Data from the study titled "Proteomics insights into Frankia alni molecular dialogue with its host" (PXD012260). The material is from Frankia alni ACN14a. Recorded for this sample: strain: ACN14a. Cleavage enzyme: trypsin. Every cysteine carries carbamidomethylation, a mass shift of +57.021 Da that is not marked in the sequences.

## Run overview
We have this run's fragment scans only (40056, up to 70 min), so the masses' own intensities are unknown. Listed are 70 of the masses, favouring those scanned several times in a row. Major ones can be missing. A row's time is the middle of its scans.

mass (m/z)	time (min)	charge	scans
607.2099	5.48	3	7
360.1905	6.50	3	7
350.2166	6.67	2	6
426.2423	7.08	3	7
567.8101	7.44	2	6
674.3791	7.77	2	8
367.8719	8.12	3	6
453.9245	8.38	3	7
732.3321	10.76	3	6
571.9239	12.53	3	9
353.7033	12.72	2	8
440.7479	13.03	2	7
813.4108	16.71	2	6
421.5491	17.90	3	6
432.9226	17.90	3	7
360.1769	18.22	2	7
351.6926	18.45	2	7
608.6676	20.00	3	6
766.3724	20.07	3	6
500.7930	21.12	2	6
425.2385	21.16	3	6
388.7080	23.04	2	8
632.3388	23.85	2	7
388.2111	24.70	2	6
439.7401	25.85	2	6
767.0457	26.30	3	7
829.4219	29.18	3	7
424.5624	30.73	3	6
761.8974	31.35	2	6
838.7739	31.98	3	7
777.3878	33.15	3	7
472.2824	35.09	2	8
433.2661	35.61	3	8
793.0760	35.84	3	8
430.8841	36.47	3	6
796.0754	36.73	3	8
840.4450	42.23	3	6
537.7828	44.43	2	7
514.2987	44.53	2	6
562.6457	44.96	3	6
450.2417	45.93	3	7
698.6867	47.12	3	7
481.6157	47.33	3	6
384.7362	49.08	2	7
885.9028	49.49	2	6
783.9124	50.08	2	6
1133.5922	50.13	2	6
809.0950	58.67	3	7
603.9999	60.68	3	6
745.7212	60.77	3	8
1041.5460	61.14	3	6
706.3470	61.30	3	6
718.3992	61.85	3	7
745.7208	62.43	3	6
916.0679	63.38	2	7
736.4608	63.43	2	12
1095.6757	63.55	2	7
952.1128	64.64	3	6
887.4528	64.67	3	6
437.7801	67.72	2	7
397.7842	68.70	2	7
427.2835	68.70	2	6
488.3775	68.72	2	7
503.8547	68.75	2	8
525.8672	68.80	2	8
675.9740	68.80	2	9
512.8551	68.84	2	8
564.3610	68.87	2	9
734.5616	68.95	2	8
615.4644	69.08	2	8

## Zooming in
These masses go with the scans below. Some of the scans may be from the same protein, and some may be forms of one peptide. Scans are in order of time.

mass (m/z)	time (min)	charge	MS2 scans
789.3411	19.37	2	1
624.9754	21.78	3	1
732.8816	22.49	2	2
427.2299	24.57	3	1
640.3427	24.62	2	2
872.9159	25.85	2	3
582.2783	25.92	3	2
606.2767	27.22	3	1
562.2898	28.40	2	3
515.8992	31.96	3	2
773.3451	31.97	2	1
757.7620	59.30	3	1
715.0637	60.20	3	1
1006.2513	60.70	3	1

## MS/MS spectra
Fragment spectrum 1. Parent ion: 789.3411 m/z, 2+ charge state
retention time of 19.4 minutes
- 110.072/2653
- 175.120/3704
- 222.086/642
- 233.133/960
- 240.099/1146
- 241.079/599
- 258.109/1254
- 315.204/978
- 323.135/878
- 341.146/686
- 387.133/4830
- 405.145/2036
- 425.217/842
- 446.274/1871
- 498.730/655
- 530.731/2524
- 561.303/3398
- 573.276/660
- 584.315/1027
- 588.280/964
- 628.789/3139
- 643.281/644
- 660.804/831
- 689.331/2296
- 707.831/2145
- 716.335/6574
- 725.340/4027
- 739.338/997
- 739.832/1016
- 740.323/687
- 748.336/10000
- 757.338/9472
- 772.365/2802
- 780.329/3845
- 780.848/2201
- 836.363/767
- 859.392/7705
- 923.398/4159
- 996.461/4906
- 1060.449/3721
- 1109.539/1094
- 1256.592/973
Top hit: EQM(+15.99)LHSM(+15.99)TYSYR
How sure: almost certain
Peak identities:
110.072 imm(H)
175.120 y1
240.099 b2-H2O
241.079 b2-NH3
258.109 b2
341.146 b3-CH4SO
387.133 b3-H2O
405.145 b3
425.217 y3
498.730 y8-CH4SO^2+
530.731 y8^2+
588.280 y4
689.331 y5
757.338 precursor-CH4SO^2+
772.365 y6-CH4SO
836.363 y6
859.392 y7-CH4SO
923.398 y7
996.461 y8-CH4SO
1060.449 y8
1109.539 y9-CH4SO

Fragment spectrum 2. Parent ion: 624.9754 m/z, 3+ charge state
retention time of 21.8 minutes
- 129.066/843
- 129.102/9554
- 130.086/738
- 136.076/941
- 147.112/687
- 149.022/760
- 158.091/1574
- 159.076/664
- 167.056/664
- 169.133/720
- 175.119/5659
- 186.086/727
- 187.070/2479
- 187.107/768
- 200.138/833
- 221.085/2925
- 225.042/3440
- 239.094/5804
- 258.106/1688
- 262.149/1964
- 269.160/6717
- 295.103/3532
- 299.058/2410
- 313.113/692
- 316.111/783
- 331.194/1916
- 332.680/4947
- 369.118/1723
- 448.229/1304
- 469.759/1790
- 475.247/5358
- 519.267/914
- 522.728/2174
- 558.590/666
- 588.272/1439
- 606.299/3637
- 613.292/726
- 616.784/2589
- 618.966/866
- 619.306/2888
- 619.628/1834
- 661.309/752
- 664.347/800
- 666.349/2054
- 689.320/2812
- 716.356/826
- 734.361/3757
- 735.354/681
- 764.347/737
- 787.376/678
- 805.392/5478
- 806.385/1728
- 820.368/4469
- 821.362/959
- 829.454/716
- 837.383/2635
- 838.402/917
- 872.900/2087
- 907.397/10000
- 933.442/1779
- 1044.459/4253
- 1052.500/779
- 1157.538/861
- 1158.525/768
Against scan 1, the neutral mass is about 295.24 Da heavier. Shared peaks include that scan's y1, y4 and y5.
Top hit: KAKEQMLHSMTYSYR
How sure: almost certain
Peak identities:
136.076 imm(Y)
158.091 y1-NH3
175.119 y1
200.138 b2
475.247 b8-NH3^2+
522.728 y8^2+
558.590 y13^3+
588.272 y4
618.966 precursor-H2O^3+
619.306 precursor-NH3^3+
689.320 y5
764.347 y12-H2O^2+
820.368 y6
829.454 b7
837.383 y13^2+
872.900 y14^2+
907.397 y7
1044.459 y8
1157.538 y9

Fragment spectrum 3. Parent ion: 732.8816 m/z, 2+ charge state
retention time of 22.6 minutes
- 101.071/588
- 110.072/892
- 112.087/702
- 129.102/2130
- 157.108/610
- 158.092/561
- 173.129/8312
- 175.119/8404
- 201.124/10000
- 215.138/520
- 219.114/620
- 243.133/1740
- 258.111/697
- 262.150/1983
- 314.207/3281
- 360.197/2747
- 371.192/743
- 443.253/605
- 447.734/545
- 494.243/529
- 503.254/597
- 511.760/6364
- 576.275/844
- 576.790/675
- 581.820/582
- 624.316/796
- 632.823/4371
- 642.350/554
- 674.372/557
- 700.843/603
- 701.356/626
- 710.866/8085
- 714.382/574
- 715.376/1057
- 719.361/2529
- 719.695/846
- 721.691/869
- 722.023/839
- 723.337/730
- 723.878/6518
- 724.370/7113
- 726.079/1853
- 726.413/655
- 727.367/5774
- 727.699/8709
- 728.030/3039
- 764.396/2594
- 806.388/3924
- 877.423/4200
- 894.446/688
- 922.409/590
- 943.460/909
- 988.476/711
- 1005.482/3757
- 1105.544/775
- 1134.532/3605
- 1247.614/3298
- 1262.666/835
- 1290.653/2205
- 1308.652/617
Top hit: TVLEQASGYRGQR
How sure: almost certain
Peak identities:
101.071 imm(Q)
112.087 imm(R-NH3)
157.108 y1-H2O
158.092 y1-NH3
173.129 a2
175.119 y1
201.124 b2
215.138 internal LE-CO
243.133 internal LE
258.111 internal EQ
314.207 b3
360.197 y3
371.192 internal LEQ
443.253 b4
447.734 y8^2+
503.254 y9-NH3^2+
511.760 y9^2+
576.275 y10^2+
624.316 y11-NH3^2+
632.823 y11^2+
642.350 b6
719.361 y6-NH3
723.878 precursor-H2O^2+
724.370 precursor-NH3^2+
806.388 y7-NH3
877.423 y8-NH3
894.446 y8
1005.482 y9-NH3
1105.544 b10
1134.532 y10-NH3
1247.614 y11-NH3
1290.653 b12

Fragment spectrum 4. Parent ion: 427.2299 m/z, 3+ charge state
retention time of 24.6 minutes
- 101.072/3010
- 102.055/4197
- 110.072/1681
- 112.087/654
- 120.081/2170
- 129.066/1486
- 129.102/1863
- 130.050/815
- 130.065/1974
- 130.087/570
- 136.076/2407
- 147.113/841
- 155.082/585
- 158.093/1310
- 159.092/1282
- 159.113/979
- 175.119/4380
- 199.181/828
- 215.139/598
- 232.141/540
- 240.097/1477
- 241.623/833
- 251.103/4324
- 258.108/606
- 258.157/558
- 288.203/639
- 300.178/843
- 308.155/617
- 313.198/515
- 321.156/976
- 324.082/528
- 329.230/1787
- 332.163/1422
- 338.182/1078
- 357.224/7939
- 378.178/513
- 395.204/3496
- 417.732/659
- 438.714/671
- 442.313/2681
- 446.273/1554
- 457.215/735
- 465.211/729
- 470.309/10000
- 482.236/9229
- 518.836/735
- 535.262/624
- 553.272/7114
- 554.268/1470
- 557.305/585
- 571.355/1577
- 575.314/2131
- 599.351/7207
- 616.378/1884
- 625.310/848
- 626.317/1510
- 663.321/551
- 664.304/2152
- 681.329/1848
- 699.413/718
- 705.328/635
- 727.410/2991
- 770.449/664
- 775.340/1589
Top hit: RTVLEQASGYR
How sure: almost certain
Peak identities:
101.072 imm(Q)
102.055 imm(E)
112.087 imm(R-NH3)
136.076 imm(Y)
158.093 y1-NH3
175.119 y1
240.097 internal EQ-H2O
241.623 y4^2+
258.108 internal EQ
258.157 b2
300.178 b5^2+
321.156 y2-NH3
329.230 a3
332.163 y6-H2O^2+
338.182 y2
357.224 b3
378.178 y3-NH3
395.204 y3
442.313 a4
465.211 y4-NH3
470.309 b4
482.236 y4
535.262 y5-H2O
553.272 y5
571.355 a5
599.351 b5
663.321 y6-H2O
664.304 y6-NH3
681.329 y6
699.413 a6
727.410 b6

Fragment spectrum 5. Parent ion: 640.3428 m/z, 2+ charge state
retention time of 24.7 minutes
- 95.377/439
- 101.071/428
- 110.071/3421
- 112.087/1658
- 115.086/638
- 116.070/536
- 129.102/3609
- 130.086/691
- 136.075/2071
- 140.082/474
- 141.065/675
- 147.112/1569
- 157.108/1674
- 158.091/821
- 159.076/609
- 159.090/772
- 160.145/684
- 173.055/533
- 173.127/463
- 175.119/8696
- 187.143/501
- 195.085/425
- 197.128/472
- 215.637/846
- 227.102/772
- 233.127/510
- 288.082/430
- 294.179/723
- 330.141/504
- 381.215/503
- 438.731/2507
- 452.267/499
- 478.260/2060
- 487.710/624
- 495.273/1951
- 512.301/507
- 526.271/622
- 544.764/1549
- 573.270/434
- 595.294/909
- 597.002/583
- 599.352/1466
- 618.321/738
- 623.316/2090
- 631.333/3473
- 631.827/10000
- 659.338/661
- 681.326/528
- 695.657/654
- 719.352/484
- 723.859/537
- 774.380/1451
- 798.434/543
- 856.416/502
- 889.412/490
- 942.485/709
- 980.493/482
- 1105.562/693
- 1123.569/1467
The same neutral mass as scan 4, in a different charge state and at about the same time. Recurring here: scan 4's b5, y1 and y6.
Top hit: RTVLEQASGYR
How sure: almost certain
Peak identities:
101.071 imm(Q)
112.087 imm(R-NH3)
136.075 imm(Y)
141.065 internal AS-H2O
157.108 y1-H2O
158.091 y1-NH3
159.076 internal AS
175.119 y1
544.764 b10-NH3^2+
599.352 b5
631.333 precursor-H2O^2+
631.827 precursor-NH3^2+
681.326 y6
798.434 b7
942.485 b9
1105.562 b10
1123.569 y10

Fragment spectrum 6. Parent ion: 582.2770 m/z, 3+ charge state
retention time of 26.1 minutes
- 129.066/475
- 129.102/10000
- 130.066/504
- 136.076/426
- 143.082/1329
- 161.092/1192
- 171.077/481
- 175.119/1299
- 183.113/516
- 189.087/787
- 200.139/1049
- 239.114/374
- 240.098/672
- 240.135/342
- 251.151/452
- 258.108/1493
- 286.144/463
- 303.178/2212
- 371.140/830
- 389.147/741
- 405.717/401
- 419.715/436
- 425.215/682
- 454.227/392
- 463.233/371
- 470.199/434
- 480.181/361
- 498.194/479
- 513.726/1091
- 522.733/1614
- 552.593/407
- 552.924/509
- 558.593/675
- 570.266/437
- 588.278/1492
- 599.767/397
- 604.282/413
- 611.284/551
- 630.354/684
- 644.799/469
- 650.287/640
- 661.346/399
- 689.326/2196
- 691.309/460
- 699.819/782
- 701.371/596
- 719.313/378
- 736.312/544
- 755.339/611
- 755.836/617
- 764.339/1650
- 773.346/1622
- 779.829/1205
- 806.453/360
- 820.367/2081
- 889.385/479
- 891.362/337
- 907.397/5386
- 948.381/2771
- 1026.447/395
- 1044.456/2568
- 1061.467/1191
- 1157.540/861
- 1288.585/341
Relative to scan 2, the neutral mass is about 128.10 Da lighter. Shared peaks include that scan's y1, y5, y6, y7, y8 and y8^2+. Shifted by that mass, divided by the ion's charge: scan 2's b7 to 701.371 (b6 here), y13^2+ to 773.346 (y12^2+ here).
Top hit: AKEQMLHSMTYSYR
How sure: almost certain
Peak identities:
136.076 imm(Y)
175.119 y1
183.113 b2-NH3
200.139 b2
240.098 internal EQ-H2O
251.151 internal LH
258.108 internal EQ
371.140 internal EQM-H2O
389.147 internal EQM
419.715 b7^2+
425.215 y3
454.227 b8-H2O^2+
463.233 b8^2+
513.726 y8-H2O^2+
522.733 y8^2+
570.266 b5-H2O
588.278 b5
644.799 y10^2+
689.326 y5
699.819 y11-H2O^2+
701.371 b6
764.339 y12-H2O^2+
773.346 y12^2+
820.367 y6
889.385 y7-H2O
907.397 y7
1026.447 y8-H2O
1044.456 y8
1157.540 b10
1288.585 y10
Apparently also in the isolation window: STSGDTHLGGDDWDQR/3 at m/z 582.91, with b2 189.087, y2 303.178, y4 604.282, y5 719.313, y7 891.362, y8 948.381, y9 1061.467

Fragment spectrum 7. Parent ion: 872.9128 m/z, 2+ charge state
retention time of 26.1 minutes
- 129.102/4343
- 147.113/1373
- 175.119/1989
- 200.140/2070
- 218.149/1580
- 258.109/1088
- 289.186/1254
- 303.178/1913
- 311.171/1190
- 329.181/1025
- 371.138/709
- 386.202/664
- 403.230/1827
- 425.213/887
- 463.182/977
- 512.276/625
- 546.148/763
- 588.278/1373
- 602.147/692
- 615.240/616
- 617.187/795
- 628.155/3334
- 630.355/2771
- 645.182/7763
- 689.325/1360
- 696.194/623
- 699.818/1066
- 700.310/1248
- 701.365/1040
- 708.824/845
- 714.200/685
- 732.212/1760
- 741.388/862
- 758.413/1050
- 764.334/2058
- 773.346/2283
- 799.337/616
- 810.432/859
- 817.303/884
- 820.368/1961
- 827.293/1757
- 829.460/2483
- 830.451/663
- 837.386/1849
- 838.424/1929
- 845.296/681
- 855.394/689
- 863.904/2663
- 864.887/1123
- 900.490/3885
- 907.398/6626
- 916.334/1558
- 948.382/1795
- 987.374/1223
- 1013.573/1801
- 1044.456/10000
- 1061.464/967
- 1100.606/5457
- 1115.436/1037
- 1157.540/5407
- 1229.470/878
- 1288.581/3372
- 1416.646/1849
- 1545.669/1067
Same neutral mass as scan 6, at another charge and at about the same time. Shared peaks include that scan's y1, y3, y5, y6, y7, y8, y10 and y12^2+.
Top hit: AKEQMLHSMTYSYR
How sure: almost certain
Peak identities:
175.119 y1
200.140 b2
258.109 internal EQ
311.171 b3-H2O
329.181 b3
386.202 internal KEQ
425.213 y3
588.278 b5
689.325 y5
699.818 y11-H2O^2+
700.310 y11-NH3^2+
701.365 b6
708.824 y11^2+
764.334 y12-H2O^2+
773.346 y12^2+
810.432 a7
820.368 y6
837.386 y13^2+
838.424 b7
863.904 precursor-H2O^2+
907.398 y7
1044.456 y8
1157.540 b10
1288.581 y10
1416.646 y11
1545.669 y12

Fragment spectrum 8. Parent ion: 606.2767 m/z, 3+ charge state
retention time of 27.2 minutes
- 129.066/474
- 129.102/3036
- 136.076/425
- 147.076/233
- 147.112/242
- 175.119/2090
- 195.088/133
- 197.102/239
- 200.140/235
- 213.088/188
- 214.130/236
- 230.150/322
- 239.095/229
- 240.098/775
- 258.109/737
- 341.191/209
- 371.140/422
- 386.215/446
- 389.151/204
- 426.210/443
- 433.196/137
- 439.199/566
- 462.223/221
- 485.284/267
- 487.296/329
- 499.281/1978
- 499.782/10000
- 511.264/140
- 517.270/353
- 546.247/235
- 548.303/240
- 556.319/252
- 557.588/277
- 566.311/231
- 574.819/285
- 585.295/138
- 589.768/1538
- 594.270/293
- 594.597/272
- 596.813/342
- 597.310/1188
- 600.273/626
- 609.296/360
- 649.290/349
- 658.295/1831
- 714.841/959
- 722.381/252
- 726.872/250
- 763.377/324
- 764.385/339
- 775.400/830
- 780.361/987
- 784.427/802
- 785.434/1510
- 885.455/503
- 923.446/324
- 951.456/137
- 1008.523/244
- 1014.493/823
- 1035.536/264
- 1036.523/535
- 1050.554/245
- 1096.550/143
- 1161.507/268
Top hit: EQMLHSMTYSYRDR
How sure: highly likely
Peak identities:
136.076 imm(Y)
175.119 y1
240.098 b2-H2O
258.109 b2
371.140 b3-H2O
389.151 b3
546.247 y8^2+
589.768 y9^2+
600.273 precursor-H2O^3+
649.290 y10-H2O^2+
658.295 y10^2+
714.841 y11^2+
780.361 y12^2+
1161.507 y9-NH3

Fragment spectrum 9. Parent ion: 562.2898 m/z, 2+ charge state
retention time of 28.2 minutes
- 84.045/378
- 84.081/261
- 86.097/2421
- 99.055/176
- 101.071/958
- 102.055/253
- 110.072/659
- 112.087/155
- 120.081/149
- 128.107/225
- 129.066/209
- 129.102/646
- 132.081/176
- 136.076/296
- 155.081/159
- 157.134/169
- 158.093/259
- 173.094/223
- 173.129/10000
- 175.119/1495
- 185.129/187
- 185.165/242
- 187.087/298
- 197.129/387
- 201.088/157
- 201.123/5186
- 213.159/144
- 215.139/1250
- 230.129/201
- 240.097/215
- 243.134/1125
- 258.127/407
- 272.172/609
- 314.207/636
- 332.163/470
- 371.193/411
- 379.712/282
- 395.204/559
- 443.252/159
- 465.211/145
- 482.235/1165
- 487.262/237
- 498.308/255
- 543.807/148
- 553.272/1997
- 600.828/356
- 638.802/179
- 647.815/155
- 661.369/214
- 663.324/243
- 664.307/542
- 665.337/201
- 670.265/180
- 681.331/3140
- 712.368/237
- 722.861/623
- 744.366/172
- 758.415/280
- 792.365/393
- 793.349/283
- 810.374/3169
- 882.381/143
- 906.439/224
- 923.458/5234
Compared with scan 4, this peptide measures about 156.10 Da lighter. Shared peaks include that scan's y1, y3, y4, y5 and y6. Shifted by that mass: scan 4's b3 to 201.123 (b2 here), b4 to 314.207 (b3 here), b5 to 443.252 (b4 here).
Top hit: TVLEQASGYR
How sure: almost certain
Peak identities:
84.045 imm(E-H2O)
86.097 imm(L/I)
101.071 imm(Q)
102.055 imm(E)
112.087 imm(R-NH3)
136.076 imm(Y)
158.093 y1-NH3
173.129 a2
175.119 y1
185.165 internal VL-CO
201.123 b2
213.159 internal VL
215.139 internal LE-CO
243.134 internal LE
314.207 b3
332.163 y6-H2O^2+
371.193 internal LEQ
395.204 y3
443.252 b4
465.211 y4-NH3
482.235 y4
553.272 y5
663.324 y6-H2O
664.307 y6-NH3
681.331 y6
792.365 y7-H2O
793.349 y7-NH3
810.374 y7
906.439 y8-NH3
923.458 y8

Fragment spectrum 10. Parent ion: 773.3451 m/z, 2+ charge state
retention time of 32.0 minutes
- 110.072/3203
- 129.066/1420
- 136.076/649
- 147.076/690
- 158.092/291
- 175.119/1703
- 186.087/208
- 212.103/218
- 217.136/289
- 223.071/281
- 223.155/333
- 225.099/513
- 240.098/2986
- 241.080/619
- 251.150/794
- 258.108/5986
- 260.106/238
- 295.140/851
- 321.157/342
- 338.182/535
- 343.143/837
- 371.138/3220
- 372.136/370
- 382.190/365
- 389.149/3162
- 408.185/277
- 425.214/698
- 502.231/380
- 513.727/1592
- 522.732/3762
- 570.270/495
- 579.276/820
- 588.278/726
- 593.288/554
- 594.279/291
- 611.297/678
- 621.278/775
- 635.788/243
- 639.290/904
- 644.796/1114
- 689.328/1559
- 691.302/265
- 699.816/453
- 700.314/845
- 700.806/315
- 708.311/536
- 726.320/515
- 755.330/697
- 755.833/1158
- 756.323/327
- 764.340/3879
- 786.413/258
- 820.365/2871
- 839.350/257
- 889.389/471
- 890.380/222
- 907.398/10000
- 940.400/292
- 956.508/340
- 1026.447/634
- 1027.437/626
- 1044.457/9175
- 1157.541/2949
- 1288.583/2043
Against scan 1, this peptide measures about 31.99 Da lighter. Shared peaks include that scan's b2, y1, y3, y4 and y5.
Top hit: EQMLHSMTYSYR
How sure: almost certain
Peak identities:
110.072 imm(H)
136.076 imm(Y)
158.092 y1-NH3
175.119 y1
223.155 internal LH-CO
225.099 internal HS
240.098 b2-H2O
241.080 b2-NH3
251.150 internal LH
258.108 b2
260.106 internal QM
321.157 y2-NH3
338.182 y2
371.138 b3-H2O
382.190 internal MLH
389.149 b3
408.185 y3-NH3
425.214 y3
502.231 b4
513.727 y8-H2O^2+
522.732 y8^2+
570.270 y4-H2O
579.276 y9^2+
588.278 y4
611.297 a5
621.278 b5-H2O
635.788 y10-H2O^2+
639.290 b5
644.796 y10^2+
689.328 y5
699.816 y11-H2O^2+
700.314 y11-NH3^2+
708.311 b6-H2O
726.320 b6
764.340 precursor-H2O^2+
820.365 y6
839.350 b7-H2O
889.389 y7-H2O
890.380 y7-NH3
907.398 y7
940.400 b8-H2O
1026.447 y8-H2O
1027.437 y8-NH3
1044.457 y8
1157.541 y9
1288.583 y10

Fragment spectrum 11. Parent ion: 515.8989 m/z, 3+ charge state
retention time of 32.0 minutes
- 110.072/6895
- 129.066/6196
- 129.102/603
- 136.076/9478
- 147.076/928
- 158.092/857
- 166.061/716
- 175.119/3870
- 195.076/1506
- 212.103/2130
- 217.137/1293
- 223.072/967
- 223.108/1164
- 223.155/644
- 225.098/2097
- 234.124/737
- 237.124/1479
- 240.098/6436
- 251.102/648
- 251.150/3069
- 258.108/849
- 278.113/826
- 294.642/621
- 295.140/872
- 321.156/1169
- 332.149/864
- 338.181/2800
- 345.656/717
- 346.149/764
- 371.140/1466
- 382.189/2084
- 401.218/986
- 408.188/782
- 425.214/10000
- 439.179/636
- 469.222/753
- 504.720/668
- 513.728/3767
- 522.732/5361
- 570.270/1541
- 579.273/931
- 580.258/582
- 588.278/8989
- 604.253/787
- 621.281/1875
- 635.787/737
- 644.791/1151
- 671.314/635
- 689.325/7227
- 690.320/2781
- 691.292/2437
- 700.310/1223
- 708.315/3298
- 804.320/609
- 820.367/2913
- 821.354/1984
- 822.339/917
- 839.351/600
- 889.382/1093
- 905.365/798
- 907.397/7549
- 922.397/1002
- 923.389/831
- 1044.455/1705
The same neutral mass as scan 10, in a different charge state and at about the same time. The peaks in common include scan 10's y4, y5, y6, y7, y8, y8^2+, y9^2+ and y10^2+.
Top hit: EQMLHSMTYSYR
How sure: almost certain
Peak identities:
110.072 imm(H)
136.076 imm(Y)
158.092 y1-NH3
175.119 y1
223.108 internal YS-CO
223.155 internal LH-CO
225.098 internal HS
240.098 b2-H2O
251.102 internal YS
251.150 internal LH
258.108 b2
294.642 y4^2+
321.156 y2-NH3
338.181 y2
371.140 b3-H2O
382.189 internal MLH
408.188 y3-NH3
425.214 y3
469.222 internal MLHS
513.728 y8-H2O^2+
522.732 y8^2+
570.270 y4-H2O
579.273 y9^2+
588.278 y4
621.281 b5-H2O
635.787 y10-H2O^2+
644.791 y10^2+
671.314 y5-H2O
689.325 y5
700.310 y11-NH3^2+
708.315 b6-H2O
820.367 y6
839.351 b7-H2O
889.382 y7-H2O
907.397 y7
1044.455 y8

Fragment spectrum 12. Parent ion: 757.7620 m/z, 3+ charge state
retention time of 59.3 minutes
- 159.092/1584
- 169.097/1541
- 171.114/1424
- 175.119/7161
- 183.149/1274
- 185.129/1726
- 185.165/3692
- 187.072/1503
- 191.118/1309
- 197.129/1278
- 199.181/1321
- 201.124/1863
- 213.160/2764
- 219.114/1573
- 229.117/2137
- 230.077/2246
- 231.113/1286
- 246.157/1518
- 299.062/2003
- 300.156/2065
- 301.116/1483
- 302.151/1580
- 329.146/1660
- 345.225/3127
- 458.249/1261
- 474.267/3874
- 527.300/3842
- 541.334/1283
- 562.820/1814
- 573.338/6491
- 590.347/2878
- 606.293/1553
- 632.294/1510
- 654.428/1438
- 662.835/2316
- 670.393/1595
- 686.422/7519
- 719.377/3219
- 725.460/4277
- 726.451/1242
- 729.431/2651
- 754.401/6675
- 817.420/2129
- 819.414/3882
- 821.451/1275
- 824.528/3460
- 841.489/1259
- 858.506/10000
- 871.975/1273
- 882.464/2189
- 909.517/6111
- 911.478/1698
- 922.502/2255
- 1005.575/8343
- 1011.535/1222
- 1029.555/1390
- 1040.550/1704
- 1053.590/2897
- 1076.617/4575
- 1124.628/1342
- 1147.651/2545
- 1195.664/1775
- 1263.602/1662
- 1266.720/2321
Top hit: KILADLAVNDAAAFTALVEVAR
How sure: almost certain
Peak identities:
171.114 internal AV
175.119 y1
185.129 internal LA
185.165 internal LV-CO
187.072 internal AD
191.118 internal AF-CO
201.124 internal DL-CO
213.160 internal LV
219.114 internal AF
229.117 internal DL
230.077 internal ND
246.157 y2
300.156 internal LAD
301.116 internal NDA
329.146 internal VND
345.225 y3
474.267 y4
527.300 b10^2+
541.334 b5
562.820 b11^2+
573.338 y5
654.428 b6
686.422 y6
725.460 b7
824.528 b8
841.489 y8-NH3
858.506 y8
1005.575 y9
1053.590 b10
1076.617 y10
1124.628 b11
1147.651 y11
1195.664 b12
1266.720 b13

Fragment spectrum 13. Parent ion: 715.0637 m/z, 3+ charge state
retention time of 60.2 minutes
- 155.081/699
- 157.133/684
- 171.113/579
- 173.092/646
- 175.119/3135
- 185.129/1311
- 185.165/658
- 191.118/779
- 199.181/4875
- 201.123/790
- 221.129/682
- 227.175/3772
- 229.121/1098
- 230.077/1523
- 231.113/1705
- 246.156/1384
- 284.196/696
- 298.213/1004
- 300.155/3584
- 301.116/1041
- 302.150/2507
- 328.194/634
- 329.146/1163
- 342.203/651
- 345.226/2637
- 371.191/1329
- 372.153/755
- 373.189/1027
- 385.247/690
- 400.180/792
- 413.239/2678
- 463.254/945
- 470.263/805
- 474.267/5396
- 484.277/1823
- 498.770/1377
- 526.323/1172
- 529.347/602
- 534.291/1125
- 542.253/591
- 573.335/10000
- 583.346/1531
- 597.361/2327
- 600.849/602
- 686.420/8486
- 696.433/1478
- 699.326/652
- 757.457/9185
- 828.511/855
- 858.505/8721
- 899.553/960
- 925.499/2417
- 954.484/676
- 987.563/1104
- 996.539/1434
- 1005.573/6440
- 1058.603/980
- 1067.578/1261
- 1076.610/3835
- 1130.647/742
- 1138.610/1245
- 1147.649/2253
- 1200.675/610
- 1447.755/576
Relative to scan 12, the neutral mass is about 128.09 Da lighter. The peaks in common include scan 12's y3, y4, y5, y6, y8, y9, y10 and y11. Moved by the same mass: that scan's b5 to 413.239 (b4 here), b6 to 526.323 (b5 here), b7 to 597.361 (b6 here), b8 to 696.433 (b7 here), b10 to 925.499 (b9 here).
Top hit: ILADLAVNDAAAFTALVEVAR
How sure: almost certain
Peak identities:
155.081 internal TA-H2O
157.133 internal LA-CO
171.113 internal AV
173.092 internal TA
175.119 y1
185.129 internal LA
199.181 a2
227.175 b2
229.121 y4-NH3^2+
230.077 internal ND
246.156 y2
284.196 internal LAV
298.213 b3
300.155 internal LAD
301.116 internal NDA
328.194 y3-NH3
329.146 internal VND
342.203 internal LVE
345.226 y3
371.191 internal ADLA
372.153 internal NDAA
385.247 a4
400.180 internal AVND
413.239 b4
474.267 y4
526.323 b5
573.335 y5
597.361 b6
686.420 y6
696.433 b7
757.457 y7
858.505 y8
925.499 b9
987.563 y9-H2O
996.539 b10
1005.573 y9
1058.603 y10-H2O
1067.578 b11
1076.610 y10
1138.610 b12
1147.649 y11
1200.675 y12-H2O
1447.755 y14

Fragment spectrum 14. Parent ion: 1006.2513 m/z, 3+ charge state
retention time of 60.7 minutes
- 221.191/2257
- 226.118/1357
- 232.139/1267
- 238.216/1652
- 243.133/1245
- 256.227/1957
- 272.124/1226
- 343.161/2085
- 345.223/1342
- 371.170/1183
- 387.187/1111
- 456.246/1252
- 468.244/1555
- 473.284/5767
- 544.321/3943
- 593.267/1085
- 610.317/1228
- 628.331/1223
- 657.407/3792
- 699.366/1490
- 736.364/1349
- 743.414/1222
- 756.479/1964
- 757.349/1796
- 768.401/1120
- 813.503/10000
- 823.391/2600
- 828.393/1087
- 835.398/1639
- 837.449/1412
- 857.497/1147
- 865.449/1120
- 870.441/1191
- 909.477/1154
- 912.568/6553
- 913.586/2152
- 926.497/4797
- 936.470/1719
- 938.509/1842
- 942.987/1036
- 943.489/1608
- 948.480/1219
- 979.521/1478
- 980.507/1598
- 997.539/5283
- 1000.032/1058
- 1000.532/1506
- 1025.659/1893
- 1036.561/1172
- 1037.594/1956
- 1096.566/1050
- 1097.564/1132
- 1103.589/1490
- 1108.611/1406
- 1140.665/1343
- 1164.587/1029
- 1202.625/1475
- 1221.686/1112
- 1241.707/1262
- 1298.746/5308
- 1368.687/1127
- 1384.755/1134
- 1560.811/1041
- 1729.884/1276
Top hit: unidentified

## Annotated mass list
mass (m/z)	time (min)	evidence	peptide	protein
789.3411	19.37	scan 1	EQM(+15.99)LHSM(+15.99)TYSYR	rplT
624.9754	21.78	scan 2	KAKEQMLHSMTYSYR	rplT
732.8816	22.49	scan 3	TVLEQASGYRGQR	rplT
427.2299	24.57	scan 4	RTVLEQASGYR	rplT
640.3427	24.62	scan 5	RTVLEQASGYR	rplT
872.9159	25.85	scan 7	AKEQMLHSMTYSYR	rplT
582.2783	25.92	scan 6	AKEQMLHSMTYSYR	rplT
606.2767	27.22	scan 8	EQMLHSMTYSYRDR	rplT
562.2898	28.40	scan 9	TVLEQASGYR	rplT
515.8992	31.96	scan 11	EQMLHSMTYSYR	rplT
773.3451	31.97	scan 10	EQMLHSMTYSYR	rplT
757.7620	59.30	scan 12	KILADLAVNDAAAFTALVEVAR	rplT
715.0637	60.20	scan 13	ILADLAVNDAAAFTALVEVAR	rplT
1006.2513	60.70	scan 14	unassigned	-

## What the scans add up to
- Scans 1, 2, 3, 4, 5, 6, 7, 8, 9, 10, 11, 12 and 13: 9 peptides of Large ribosomal subunit protein bL20 (rplT, Q0RFA0). These scans cover residues 15-28, 34-50 and 93-114 of its 126 residues.